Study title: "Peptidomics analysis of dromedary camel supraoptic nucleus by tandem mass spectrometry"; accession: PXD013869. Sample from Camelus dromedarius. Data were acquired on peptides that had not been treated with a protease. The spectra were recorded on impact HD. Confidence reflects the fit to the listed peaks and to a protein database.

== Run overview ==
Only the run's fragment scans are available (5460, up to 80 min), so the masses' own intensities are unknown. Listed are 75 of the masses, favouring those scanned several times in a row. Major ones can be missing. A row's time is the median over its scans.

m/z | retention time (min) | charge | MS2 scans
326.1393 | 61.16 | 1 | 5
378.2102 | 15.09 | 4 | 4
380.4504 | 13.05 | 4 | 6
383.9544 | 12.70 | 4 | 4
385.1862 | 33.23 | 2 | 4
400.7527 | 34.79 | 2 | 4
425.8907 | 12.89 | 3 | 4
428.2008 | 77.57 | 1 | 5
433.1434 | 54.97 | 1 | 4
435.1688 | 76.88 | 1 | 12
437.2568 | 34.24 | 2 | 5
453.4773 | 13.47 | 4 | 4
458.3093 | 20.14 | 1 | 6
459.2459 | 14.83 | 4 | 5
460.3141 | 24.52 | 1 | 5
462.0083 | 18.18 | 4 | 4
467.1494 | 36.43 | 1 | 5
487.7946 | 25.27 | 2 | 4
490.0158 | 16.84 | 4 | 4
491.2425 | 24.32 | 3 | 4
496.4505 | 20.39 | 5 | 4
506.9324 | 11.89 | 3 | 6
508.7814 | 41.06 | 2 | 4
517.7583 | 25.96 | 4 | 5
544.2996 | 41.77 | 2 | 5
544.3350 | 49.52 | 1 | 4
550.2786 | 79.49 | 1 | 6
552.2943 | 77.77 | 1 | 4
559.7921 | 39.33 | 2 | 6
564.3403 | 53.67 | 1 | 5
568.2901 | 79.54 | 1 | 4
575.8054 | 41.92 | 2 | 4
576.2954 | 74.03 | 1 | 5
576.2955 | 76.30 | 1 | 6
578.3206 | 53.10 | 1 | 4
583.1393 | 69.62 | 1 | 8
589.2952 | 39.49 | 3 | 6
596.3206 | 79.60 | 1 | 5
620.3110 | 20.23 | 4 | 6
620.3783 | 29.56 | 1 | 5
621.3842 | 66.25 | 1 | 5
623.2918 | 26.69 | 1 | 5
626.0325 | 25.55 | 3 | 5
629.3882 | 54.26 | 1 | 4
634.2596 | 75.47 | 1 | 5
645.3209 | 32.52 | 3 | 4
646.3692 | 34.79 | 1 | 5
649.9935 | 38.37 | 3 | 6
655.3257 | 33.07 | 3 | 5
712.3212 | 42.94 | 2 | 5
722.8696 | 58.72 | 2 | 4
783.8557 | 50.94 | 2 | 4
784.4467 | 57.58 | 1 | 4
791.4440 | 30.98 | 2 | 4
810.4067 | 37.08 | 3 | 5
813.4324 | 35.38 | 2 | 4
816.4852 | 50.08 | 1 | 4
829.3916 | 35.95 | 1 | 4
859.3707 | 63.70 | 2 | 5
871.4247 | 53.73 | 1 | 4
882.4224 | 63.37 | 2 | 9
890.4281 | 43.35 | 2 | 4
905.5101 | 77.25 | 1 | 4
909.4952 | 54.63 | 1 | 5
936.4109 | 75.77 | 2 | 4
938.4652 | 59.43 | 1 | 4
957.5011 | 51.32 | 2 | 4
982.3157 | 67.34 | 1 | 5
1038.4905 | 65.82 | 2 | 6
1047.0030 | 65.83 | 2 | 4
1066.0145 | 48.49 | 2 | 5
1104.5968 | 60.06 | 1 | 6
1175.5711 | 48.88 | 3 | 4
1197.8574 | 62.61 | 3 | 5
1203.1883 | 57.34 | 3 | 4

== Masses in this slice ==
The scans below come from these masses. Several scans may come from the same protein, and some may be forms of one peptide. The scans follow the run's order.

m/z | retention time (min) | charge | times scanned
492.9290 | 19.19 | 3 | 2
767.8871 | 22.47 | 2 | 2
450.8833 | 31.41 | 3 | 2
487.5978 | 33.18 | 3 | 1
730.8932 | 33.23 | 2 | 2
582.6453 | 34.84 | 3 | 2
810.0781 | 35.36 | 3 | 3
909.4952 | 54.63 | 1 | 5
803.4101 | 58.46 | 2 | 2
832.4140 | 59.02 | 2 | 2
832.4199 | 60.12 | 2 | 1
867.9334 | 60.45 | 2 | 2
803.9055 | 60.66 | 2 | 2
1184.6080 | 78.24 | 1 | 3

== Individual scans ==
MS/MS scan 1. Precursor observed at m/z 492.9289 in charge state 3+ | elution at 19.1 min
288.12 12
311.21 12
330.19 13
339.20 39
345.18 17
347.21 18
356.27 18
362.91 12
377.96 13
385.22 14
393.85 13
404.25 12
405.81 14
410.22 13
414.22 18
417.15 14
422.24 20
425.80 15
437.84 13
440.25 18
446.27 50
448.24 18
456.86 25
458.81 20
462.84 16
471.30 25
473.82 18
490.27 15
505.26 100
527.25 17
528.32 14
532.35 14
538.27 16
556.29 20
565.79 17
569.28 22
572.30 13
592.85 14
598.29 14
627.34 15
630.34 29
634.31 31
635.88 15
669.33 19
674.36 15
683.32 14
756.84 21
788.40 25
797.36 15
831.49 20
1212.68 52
Identified fragments: 347.21 b3 | 356.27 internal KVK | 422.24 b8^2+ | 446.27 b4 | 448.24 y4 | 471.30 internal KVKD | 505.26 y5 | 565.79 y11^2+ | 634.31 y6
Likeliest peptide: AFKVKDGPEGKEAT
Assignment confidence: 90%
Also possible: none in contention
Source protein: Non-specific lipid-transfer protein (Cadr_000013925, A0A5N4DCD2)

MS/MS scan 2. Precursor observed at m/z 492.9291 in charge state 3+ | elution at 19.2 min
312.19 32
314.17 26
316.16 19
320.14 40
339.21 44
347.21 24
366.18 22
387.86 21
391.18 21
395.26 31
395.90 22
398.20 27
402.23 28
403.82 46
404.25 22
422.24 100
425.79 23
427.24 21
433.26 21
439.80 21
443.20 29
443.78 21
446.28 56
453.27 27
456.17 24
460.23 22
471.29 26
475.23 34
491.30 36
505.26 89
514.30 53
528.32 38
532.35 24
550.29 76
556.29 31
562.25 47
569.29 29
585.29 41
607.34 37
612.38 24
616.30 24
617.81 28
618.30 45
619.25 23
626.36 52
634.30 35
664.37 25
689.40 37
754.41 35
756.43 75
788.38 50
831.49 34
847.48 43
The same precursor as scan 1 and at about the same time. Shared peaks include that scan's b3, b4, b8^2+, y5 and y6.
Identified fragments: 320.14 y3 | 347.21 b3 | 366.18 y7^2+ | 398.20 internal KDGP | 422.24 b8^2+ | 443.20 y9-H2O^2+ | 446.28 b4 | 505.26 y5 | 616.30 y6-H2O | 634.30 y6 | 689.40 b6 | 788.38 y8
Likeliest peptide: AFKVKDGPEGKEAT
Assignment confidence: 99%
Also possible: none in contention
Source protein: Non-specific lipid-transfer protein (Cadr_000013925, A0A5N4DCD2)

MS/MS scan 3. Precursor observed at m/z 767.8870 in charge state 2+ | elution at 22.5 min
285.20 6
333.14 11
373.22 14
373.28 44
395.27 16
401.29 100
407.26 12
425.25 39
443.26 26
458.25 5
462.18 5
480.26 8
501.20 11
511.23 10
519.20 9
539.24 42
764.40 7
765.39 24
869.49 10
Identified fragments: 285.20 b2 | 333.14 y3 | 462.18 y4 | 519.20 y5 | 869.49 b7
Likeliest peptide: KRKQNDVFGEADQ
Assignment confidence: 90%
Also possible: none in contention
Source protein: Rab GDP dissociation inhibitor (Cadr_000002464, A0A5N4C2A3)

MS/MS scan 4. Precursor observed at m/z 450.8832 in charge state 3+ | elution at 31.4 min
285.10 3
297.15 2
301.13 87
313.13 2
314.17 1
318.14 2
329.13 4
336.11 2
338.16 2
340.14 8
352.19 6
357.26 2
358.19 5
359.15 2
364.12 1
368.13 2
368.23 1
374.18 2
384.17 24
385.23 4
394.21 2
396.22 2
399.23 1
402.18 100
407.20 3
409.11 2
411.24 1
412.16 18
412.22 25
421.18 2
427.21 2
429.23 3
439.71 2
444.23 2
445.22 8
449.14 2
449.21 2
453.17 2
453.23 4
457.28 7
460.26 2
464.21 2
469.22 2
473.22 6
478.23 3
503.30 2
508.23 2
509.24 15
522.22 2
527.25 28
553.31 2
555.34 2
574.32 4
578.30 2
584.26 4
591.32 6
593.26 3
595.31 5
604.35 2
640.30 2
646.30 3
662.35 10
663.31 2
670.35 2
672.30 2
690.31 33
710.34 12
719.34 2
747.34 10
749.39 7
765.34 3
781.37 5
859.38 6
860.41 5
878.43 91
Identified fragments: 318.14 b3-H2O | 352.19 y3 | 359.15 internal DKD | 384.17 internal TYH-H2O | 402.18 internal TYH | 407.20 internal KDY | 412.22 internal PADK | 439.71 y8^2+ | 445.22 a4 | 449.21 y4-H2O | 464.21 internal KDYG | 469.22 internal YHPA | 473.22 b4 | 522.22 internal DKDY | 527.25 internal PADKD | 595.31 y5 | 640.30 y11^2+ | 690.31 internal PADKDY | 710.34 y6 | 781.37 y7 | 860.41 y8-H2O | 878.43 y8
Likeliest peptide: ATYHPADKDYGL
Assignment confidence: 99%
Also possible: none in contention
Source protein: Protein phosphatase inhibitor 2 (Cadr_000000635, A0A5N4EKZ0)

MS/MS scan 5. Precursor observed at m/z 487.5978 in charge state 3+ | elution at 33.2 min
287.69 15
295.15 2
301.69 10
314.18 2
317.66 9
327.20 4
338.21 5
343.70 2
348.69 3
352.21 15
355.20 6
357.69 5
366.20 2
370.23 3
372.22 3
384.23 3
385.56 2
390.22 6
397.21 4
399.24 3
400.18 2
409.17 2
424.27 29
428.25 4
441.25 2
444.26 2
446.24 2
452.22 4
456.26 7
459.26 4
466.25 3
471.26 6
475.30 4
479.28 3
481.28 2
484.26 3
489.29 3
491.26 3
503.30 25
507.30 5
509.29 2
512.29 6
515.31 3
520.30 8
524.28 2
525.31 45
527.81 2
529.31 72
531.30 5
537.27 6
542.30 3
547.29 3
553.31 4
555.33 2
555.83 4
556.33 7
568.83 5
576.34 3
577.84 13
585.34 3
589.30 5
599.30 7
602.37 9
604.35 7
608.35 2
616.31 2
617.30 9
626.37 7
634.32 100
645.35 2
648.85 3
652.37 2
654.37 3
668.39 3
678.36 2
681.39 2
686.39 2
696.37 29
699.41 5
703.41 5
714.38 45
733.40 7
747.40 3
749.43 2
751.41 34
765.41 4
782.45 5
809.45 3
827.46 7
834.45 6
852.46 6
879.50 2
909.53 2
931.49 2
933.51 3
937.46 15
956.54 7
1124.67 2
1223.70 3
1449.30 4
Identified fragments: 314.18 b7^2+ | 317.66 y5^2+ | 348.69 b8-H2O^2+ | 355.20 b4-NH3 | 357.69 b8^2+ | 384.23 internal KSAP | 409.17 y3 | 441.25 b5-H2O | 459.26 b5 | 466.25 y8^2+ | 512.29 b6-H2O | 537.27 y4 | 616.31 y5-H2O | 617.30 y5-NH3 | 634.32 y5 | 696.37 b8-H2O | 714.38 b8 | 747.40 y6 | 809.45 b9-H2O | 827.46 b9 | 834.45 y7 | 931.49 y8
Likeliest peptide: TAAKSAPSIPKENF
Assignment confidence: 99%
Also possible: none in contention
Source protein: Malate dehydrogenase (Cadr_000018231, A0A5N4D7Q9)

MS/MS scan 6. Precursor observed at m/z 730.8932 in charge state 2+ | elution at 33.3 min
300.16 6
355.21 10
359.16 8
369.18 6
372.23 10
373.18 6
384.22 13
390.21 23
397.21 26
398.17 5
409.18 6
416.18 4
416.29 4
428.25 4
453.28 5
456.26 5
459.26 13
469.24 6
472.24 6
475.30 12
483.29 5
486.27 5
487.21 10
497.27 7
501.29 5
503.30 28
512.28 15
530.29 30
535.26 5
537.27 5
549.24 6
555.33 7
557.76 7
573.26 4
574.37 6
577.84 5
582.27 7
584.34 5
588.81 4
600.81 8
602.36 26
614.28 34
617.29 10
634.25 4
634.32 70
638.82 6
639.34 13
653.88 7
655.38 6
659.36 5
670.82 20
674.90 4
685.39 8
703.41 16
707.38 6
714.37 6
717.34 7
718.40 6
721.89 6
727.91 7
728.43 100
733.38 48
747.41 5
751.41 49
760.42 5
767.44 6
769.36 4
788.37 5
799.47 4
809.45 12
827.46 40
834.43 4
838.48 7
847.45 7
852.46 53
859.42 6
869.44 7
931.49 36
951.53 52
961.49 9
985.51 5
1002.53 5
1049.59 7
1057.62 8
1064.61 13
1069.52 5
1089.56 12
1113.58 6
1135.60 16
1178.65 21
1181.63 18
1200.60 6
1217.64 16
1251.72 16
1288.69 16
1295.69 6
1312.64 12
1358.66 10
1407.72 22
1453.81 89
The same neutral mass as scan 5, in a different charge state and at about the same time. Shared peaks include that scan's b5, b8, b9, y4, y5, y6, y7 and y8.
Identified fragments: 384.22 internal KSAP | 459.26 b5 | 469.24 internal PKEN | 512.28 b6-H2O | 530.29 b6 | 537.27 y4 | 617.29 y5-NH3 | 634.32 y5 | 639.34 b13-H2O^2+ | 714.37 b8 | 721.89 p-H2O^2+ | 747.41 y6 | 799.47 a9 | 809.45 b9-H2O | 827.46 b9 | 834.43 y7 | 931.49 y8 | 1002.53 y9 | 1089.56 y10 | 1288.69 y12 | 1295.69 b13
Likeliest peptide: TAAKSAPSIPKENF
Assignment confidence: 99%
Also possible: none in contention
Source protein: Malate dehydrogenase (Cadr_000018231, A0A5N4D7Q9)

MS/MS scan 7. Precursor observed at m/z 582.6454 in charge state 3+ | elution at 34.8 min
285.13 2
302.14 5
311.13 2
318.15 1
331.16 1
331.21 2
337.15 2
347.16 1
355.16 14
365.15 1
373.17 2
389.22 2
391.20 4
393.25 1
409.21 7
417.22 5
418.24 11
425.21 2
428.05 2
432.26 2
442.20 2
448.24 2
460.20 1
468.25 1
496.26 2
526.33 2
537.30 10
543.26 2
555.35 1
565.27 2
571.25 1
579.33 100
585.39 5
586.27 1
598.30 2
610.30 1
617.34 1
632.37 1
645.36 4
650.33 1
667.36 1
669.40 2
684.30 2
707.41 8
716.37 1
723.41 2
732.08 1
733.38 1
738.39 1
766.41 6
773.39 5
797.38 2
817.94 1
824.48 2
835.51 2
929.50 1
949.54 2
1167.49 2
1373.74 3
Identified fragments: 302.14 b3 | 347.16 internal TSAS | 355.16 b4-H2O | 373.17 b4 | 391.20 y3-H2O | 409.21 y3 | 460.20 b5 | 537.30 y4 | 684.30 b7 | 707.41 y6 | 733.38 b14^2+ | 766.41 y14^2+ | 797.38 b8 | 835.51 y7 | 949.54 y8 | 1373.74 y12
Likeliest peptide: [+42.0106]-ATSASSHLNKGIKQVY
Assignment confidence: 99%
Also possible: none in contention
Source protein: Glutamine synthetase (Cadr_000024262, A0A5N4CNZ8)

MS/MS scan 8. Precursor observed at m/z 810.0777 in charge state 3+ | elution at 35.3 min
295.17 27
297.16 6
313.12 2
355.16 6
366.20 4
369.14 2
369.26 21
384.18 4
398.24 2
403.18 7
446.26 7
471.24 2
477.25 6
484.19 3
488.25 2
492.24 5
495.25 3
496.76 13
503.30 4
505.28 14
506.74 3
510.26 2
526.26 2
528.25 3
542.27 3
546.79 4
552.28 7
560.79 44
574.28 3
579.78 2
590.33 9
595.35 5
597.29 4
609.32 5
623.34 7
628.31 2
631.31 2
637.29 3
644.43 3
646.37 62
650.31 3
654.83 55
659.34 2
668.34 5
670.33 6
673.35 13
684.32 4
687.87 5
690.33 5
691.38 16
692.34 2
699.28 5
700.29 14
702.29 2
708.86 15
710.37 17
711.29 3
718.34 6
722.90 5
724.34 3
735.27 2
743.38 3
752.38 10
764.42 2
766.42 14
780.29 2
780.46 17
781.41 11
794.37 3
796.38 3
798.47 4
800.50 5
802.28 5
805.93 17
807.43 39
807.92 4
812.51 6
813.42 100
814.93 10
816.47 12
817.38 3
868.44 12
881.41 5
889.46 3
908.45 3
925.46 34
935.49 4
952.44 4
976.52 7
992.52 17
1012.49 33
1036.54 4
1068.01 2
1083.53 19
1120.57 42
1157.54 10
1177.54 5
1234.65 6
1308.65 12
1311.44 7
Identified fragments: 295.17 y2 | 297.16 internal PQA | 355.16 internal PEQ | 366.20 y3 | 369.26 b3 | 492.24 internal KEAY | 495.25 y4 | 496.76 b9^2+ | 542.27 y11^2+ | 552.28 b10-NH3^2+ | 560.79 b10^2+ | 595.35 b5 | 597.29 y12-H2O^2+ | 609.32 b11^2+ | 623.34 y5 | 654.83 y13^2+ | 673.35 b12^2+ | 708.86 b13^2+ | 710.37 y6 | 743.38 b14-H2O^2+ | 752.38 b14^2+ | 766.42 b7 | 781.41 y7 | 868.44 y8 | 925.46 y9 | 992.52 b9 | 1012.49 y10 | 1083.53 y11 | 1120.57 b10 | 1308.65 y13
Likeliest peptide: IVRPENGPEQPQASGSASKEAYI
Assignment confidence: 99%
Also possible: none in contention
Source protein: Transporter (Cadr_000020682, A0A5N4D091)

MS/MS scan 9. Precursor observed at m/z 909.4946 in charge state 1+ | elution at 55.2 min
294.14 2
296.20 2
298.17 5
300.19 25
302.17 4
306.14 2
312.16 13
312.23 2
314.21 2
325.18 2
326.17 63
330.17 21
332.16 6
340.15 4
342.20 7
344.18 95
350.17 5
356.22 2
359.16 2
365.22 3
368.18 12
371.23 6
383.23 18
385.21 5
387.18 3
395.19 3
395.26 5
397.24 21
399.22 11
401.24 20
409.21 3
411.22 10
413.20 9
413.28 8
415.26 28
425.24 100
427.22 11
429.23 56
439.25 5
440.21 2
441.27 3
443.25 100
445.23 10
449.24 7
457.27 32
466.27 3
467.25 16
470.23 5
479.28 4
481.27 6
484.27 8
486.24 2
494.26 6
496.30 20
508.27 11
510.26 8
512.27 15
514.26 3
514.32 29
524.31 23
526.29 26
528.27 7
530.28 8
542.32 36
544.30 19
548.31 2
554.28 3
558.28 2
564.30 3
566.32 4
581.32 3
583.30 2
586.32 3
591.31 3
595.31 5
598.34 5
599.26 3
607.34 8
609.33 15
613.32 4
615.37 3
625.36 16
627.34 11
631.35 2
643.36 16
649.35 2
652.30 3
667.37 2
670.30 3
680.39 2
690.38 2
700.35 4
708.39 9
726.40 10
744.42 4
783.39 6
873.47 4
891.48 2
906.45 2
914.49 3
Identified fragments: 300.19 internal TVV | 302.17 internal VTT | 312.16 internal ETV-H2O | 330.17 internal ETV | 344.18 b3 | 350.17 y3-H2O | 368.18 y3 | 401.24 internal TVVT | 415.26 a4 | 425.24 b4-H2O | 429.23 internal ETVV | 443.25 b4 | 449.24 y4-H2O | 467.25 y4 | 514.32 a5 | 524.31 b5-H2O | 542.32 b5 | 548.31 y5-H2O | 566.32 y5 | 615.37 a6 | 625.36 b6-H2O | 643.36 b6 | 649.35 y6-H2O | 667.37 y6 | 726.40 b7-H2O | 744.42 b7 | 891.48 p-H2O
Likeliest peptide: IETVVTTF
Assignment confidence: 99%
Also possible: none in contention
Source protein: Protein S100-A13 (Cadr_000024772, A0A5N4CNP9)

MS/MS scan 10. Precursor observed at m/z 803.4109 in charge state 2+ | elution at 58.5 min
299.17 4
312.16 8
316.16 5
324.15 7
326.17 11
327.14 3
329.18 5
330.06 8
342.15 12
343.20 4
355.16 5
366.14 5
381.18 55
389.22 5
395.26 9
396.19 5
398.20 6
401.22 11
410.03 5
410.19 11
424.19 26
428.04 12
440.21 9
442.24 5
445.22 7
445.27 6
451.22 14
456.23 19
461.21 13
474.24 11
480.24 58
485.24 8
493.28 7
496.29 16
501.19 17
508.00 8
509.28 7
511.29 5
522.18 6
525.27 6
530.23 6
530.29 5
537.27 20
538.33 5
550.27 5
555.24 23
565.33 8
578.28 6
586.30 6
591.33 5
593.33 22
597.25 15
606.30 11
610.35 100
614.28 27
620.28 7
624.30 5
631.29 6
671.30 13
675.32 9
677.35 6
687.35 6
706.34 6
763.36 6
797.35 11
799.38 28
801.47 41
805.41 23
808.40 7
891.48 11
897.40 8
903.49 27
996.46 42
Identified fragments: 326.17 internal PEV | 381.18 internal PPEG | 480.24 internal PPEGV | 501.19 b5 | 597.25 b6-NH3 | 610.35 y6 | 614.28 b6 | 671.30 b7 | 897.40 b9 | 996.46 b10
Likeliest peptide: AADQDLGPEVPPEGVL-[-0.9840]
Assignment confidence: 90%
Also possible: none in contention
Source protein: ProSAAS (ProSAAS, A0A5N4C195)

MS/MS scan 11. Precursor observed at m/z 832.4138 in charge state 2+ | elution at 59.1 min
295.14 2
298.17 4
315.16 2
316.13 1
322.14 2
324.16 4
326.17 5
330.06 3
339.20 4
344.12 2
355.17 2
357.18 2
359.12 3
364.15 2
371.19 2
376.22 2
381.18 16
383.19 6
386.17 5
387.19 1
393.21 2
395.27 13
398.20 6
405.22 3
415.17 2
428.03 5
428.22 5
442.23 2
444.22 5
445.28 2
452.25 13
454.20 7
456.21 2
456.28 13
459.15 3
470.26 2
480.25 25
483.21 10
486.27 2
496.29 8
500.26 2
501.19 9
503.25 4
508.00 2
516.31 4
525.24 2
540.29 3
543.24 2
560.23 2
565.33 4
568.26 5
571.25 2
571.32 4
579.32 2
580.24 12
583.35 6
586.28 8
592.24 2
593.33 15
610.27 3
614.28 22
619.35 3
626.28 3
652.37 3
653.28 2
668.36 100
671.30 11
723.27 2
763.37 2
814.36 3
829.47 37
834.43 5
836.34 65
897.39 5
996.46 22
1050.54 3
Compared with scan 10, the neutral mass is about 58.01 Da heavier. Recurring here: that scan's b5, b6, b7, b9 and b10. Moved by the same mass: scan 10's y6 to 668.36 (y7 here).
Identified fragments: 324.16 internal PPE | 357.18 internal QDL | 381.18 internal PPEG | 383.19 internal DLGP | 386.17 b4 | 480.25 internal PPEGV | 501.19 b5 | 571.32 y6 | 586.28 a6 | 614.28 b6 | 653.28 b7-H2O | 668.36 y7 | 671.30 b7 | 897.39 b9 | 996.46 b10 | 1050.54 y11
Likeliest peptide: AADQDLGPEVPPEGVLG
Assignment confidence: 90%
Also possible: none in contention
Source protein: ProSAAS (ProSAAS, A0A5N4C195)

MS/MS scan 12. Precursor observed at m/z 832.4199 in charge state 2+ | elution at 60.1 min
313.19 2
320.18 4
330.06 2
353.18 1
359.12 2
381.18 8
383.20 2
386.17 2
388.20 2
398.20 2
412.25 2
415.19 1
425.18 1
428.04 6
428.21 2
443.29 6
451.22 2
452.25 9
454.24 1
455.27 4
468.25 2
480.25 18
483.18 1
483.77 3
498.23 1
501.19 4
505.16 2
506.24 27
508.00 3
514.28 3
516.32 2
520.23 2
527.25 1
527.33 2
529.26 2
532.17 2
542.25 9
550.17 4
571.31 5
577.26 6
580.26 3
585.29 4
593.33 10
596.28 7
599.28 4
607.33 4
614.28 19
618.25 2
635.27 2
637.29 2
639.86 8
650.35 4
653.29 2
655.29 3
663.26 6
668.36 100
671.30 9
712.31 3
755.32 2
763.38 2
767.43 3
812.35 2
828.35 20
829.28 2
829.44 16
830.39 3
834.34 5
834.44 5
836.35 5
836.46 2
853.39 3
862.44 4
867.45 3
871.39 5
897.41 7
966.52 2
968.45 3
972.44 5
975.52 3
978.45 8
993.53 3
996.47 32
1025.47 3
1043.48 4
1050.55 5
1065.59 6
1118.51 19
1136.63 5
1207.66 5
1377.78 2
The same precursor as scan 11. Recurring here: scan 11's b5, b6, b7, b9, b10, y6, y7 and y11.
Identified fragments: 381.18 internal PPEG | 383.20 internal DLGP | 386.17 b4 | 480.25 internal PPEGV | 483.18 b5-H2O | 501.19 b5 | 571.31 y6 | 593.33 internal PPEGVL | 614.28 b6 | 650.35 y7-H2O | 653.29 b7-H2O | 668.36 y7 | 671.30 b7 | 767.43 y8 | 897.41 b9 | 975.52 y10-H2O | 978.45 b10-H2O | 993.53 y10 | 996.47 b10 | 1050.55 y11
Likeliest peptide: AADQDLGPEVPPEGVLG
Assignment confidence: 90%
Also possible: none in contention
Source protein: ProSAAS (ProSAAS, A0A5N4C195)

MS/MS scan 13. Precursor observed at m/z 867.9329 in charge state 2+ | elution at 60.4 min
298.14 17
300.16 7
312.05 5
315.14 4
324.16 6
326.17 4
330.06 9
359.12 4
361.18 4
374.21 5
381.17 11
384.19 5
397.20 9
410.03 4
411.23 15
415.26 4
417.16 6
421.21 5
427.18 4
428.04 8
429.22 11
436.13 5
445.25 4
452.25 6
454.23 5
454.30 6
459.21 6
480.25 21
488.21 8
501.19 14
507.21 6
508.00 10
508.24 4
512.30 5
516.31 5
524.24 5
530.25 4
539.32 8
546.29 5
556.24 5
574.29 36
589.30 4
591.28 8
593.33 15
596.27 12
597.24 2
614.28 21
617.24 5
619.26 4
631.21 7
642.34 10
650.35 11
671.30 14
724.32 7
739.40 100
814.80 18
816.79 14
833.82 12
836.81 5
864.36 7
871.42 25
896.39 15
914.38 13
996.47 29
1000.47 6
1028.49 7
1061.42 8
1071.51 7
Against scan 12, this peptide measures about 71.03 Da heavier. The peaks in common include scan 12's b5, b6, b7 and b10. Shifted by that mass: that scan's y7 to 739.40 (y8 here).
Identified fragments: 326.17 internal PEV | 359.12 internal DQD | 381.17 internal PPEG | 480.25 internal PPEGV | 501.19 b5 | 593.33 internal PPEGVL | 596.27 b6-H2O | 614.28 b6 | 671.30 b7 | 739.40 y8 | 996.47 b10
Likeliest peptide: AADQDLGPEVPPEGVLGA
Assignment confidence: 90%
Also possible: none in contention
Source protein: ProSAAS (ProSAAS, A0A5N4C195)

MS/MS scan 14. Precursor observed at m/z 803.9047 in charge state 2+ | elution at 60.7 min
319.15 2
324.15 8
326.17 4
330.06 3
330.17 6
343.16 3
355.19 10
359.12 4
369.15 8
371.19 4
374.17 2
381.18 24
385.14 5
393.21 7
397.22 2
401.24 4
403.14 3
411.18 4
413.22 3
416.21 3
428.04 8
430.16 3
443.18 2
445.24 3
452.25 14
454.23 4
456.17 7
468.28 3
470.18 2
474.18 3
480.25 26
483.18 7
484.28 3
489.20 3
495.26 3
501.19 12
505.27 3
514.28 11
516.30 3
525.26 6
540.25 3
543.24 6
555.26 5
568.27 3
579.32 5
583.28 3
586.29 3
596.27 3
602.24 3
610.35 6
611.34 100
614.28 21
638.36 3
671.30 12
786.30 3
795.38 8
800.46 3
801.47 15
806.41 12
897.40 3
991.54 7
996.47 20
Against scan 10, this peptide measures about 0.99 Da heavier. The peaks in common include that scan's b5, b6, b7, b9 and b10. Moved by the same mass: that scan's y6 to 611.34.
Identified fragments: 324.15 internal PPE | 326.17 internal PEV | 359.12 internal DQD | 381.18 internal PPEG | 430.16 internal ADQD | 480.25 internal PPEGV | 483.18 b5-H2O | 501.19 b5 | 514.28 y5 | 596.27 b6-H2O | 611.34 y6 | 614.28 b6 | 671.30 b7 | 795.38 p-NH3^2+ | 897.40 b9 | 996.47 b10
Likeliest peptide: AADQDLGPEVPPEGVL
Assignment confidence: 90%
Also possible: none in contention
Source protein: ProSAAS (ProSAAS, A0A5N4C195)

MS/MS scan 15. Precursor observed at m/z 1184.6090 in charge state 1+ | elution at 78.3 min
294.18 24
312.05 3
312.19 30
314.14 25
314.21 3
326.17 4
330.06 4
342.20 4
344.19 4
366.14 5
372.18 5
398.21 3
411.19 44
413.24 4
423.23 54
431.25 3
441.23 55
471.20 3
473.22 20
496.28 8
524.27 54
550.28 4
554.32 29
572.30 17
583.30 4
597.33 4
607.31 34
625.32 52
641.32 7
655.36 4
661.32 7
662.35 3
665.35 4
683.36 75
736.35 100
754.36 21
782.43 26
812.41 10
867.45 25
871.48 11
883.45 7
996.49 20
Identified fragments: 294.18 internal PLT-H2O | 312.19 internal PLT | 314.14 b3 | 342.20 internal LEV | 372.18 internal ELE | 411.19 b4 | 413.24 y4-H2O | 431.25 y4 | 441.23 internal EPLT | 473.22 internal TELE | 524.27 b5 | 554.32 internal PLTEL | 597.33 a6 | 607.31 b6-H2O | 625.32 b6 | 683.36 internal PLTELE | 736.35 b7-H2O | 754.36 b7 | 867.45 b8 | 871.48 y8 | 996.49 b9
Likeliest peptide: [+42.0106]-AAEPLTELEVA
Assignment confidence: 98%
Also possible: none in contention
Source protein: Protein S100-A13 (Cadr_000024772, A0A5N4CNP9)

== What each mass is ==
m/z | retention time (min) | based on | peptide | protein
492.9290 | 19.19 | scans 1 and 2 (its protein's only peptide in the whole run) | AFKVKDGPEGKEAT | Non-specific lipid-transfer protein (A0A5N4DCD2) (rests on one peptide)
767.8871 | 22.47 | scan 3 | KRKQNDVFGEADQ | Rab GDP dissociation inhibitor (A0A5N4C2A3)
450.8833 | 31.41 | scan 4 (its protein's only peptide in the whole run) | ATYHPADKDYGL | Protein phosphatase inhibitor 2 (A0A5N4EKZ0) (rests on one peptide)
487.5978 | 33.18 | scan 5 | TAAKSAPSIPKENF | Malate dehydrogenase (A0A5N4D7Q9)
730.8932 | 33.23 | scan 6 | TAAKSAPSIPKENF | Malate dehydrogenase (A0A5N4D7Q9)
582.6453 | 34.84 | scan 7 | [+42.0106]-ATSASSHLNKGIKQVY | Glutamine synthetase (A0A5N4CNZ8)
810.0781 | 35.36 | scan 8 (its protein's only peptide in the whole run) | IVRPENGPEQPQASGSASKEAYI | Transporter (A0A5N4D091) (rests on one peptide)
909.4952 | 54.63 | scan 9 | IETVVTTF | Protein S100-A13 (A0A5N4CNP9)
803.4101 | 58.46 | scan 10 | AADQDLGPEVPPEGVL-[-0.9840] | ProSAAS
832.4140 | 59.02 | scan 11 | AADQDLGPEVPPEGVLG | ProSAAS
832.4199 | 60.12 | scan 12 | AADQDLGPEVPPEGVLG | ProSAAS
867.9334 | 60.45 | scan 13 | AADQDLGPEVPPEGVLGA | ProSAAS
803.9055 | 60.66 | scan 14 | AADQDLGPEVPPEGVL | ProSAAS
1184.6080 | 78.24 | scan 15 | [+42.0106]-AAEPLTELEVA | Protein S100-A13 (A0A5N4CNP9)

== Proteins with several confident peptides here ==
- Scans 9 and 15: 2 peptides of Protein S100-A13 (Cadr_000024772, A0A5N4CNP9). These scans cover residues 2-20 of its 98 residues.
- Scans 10, 11, 12, 13 and 14: 3 peptides of ProSAAS (ProSAAS, A0A5N4C195). These scans cover residues 224-241 of its 262 residues.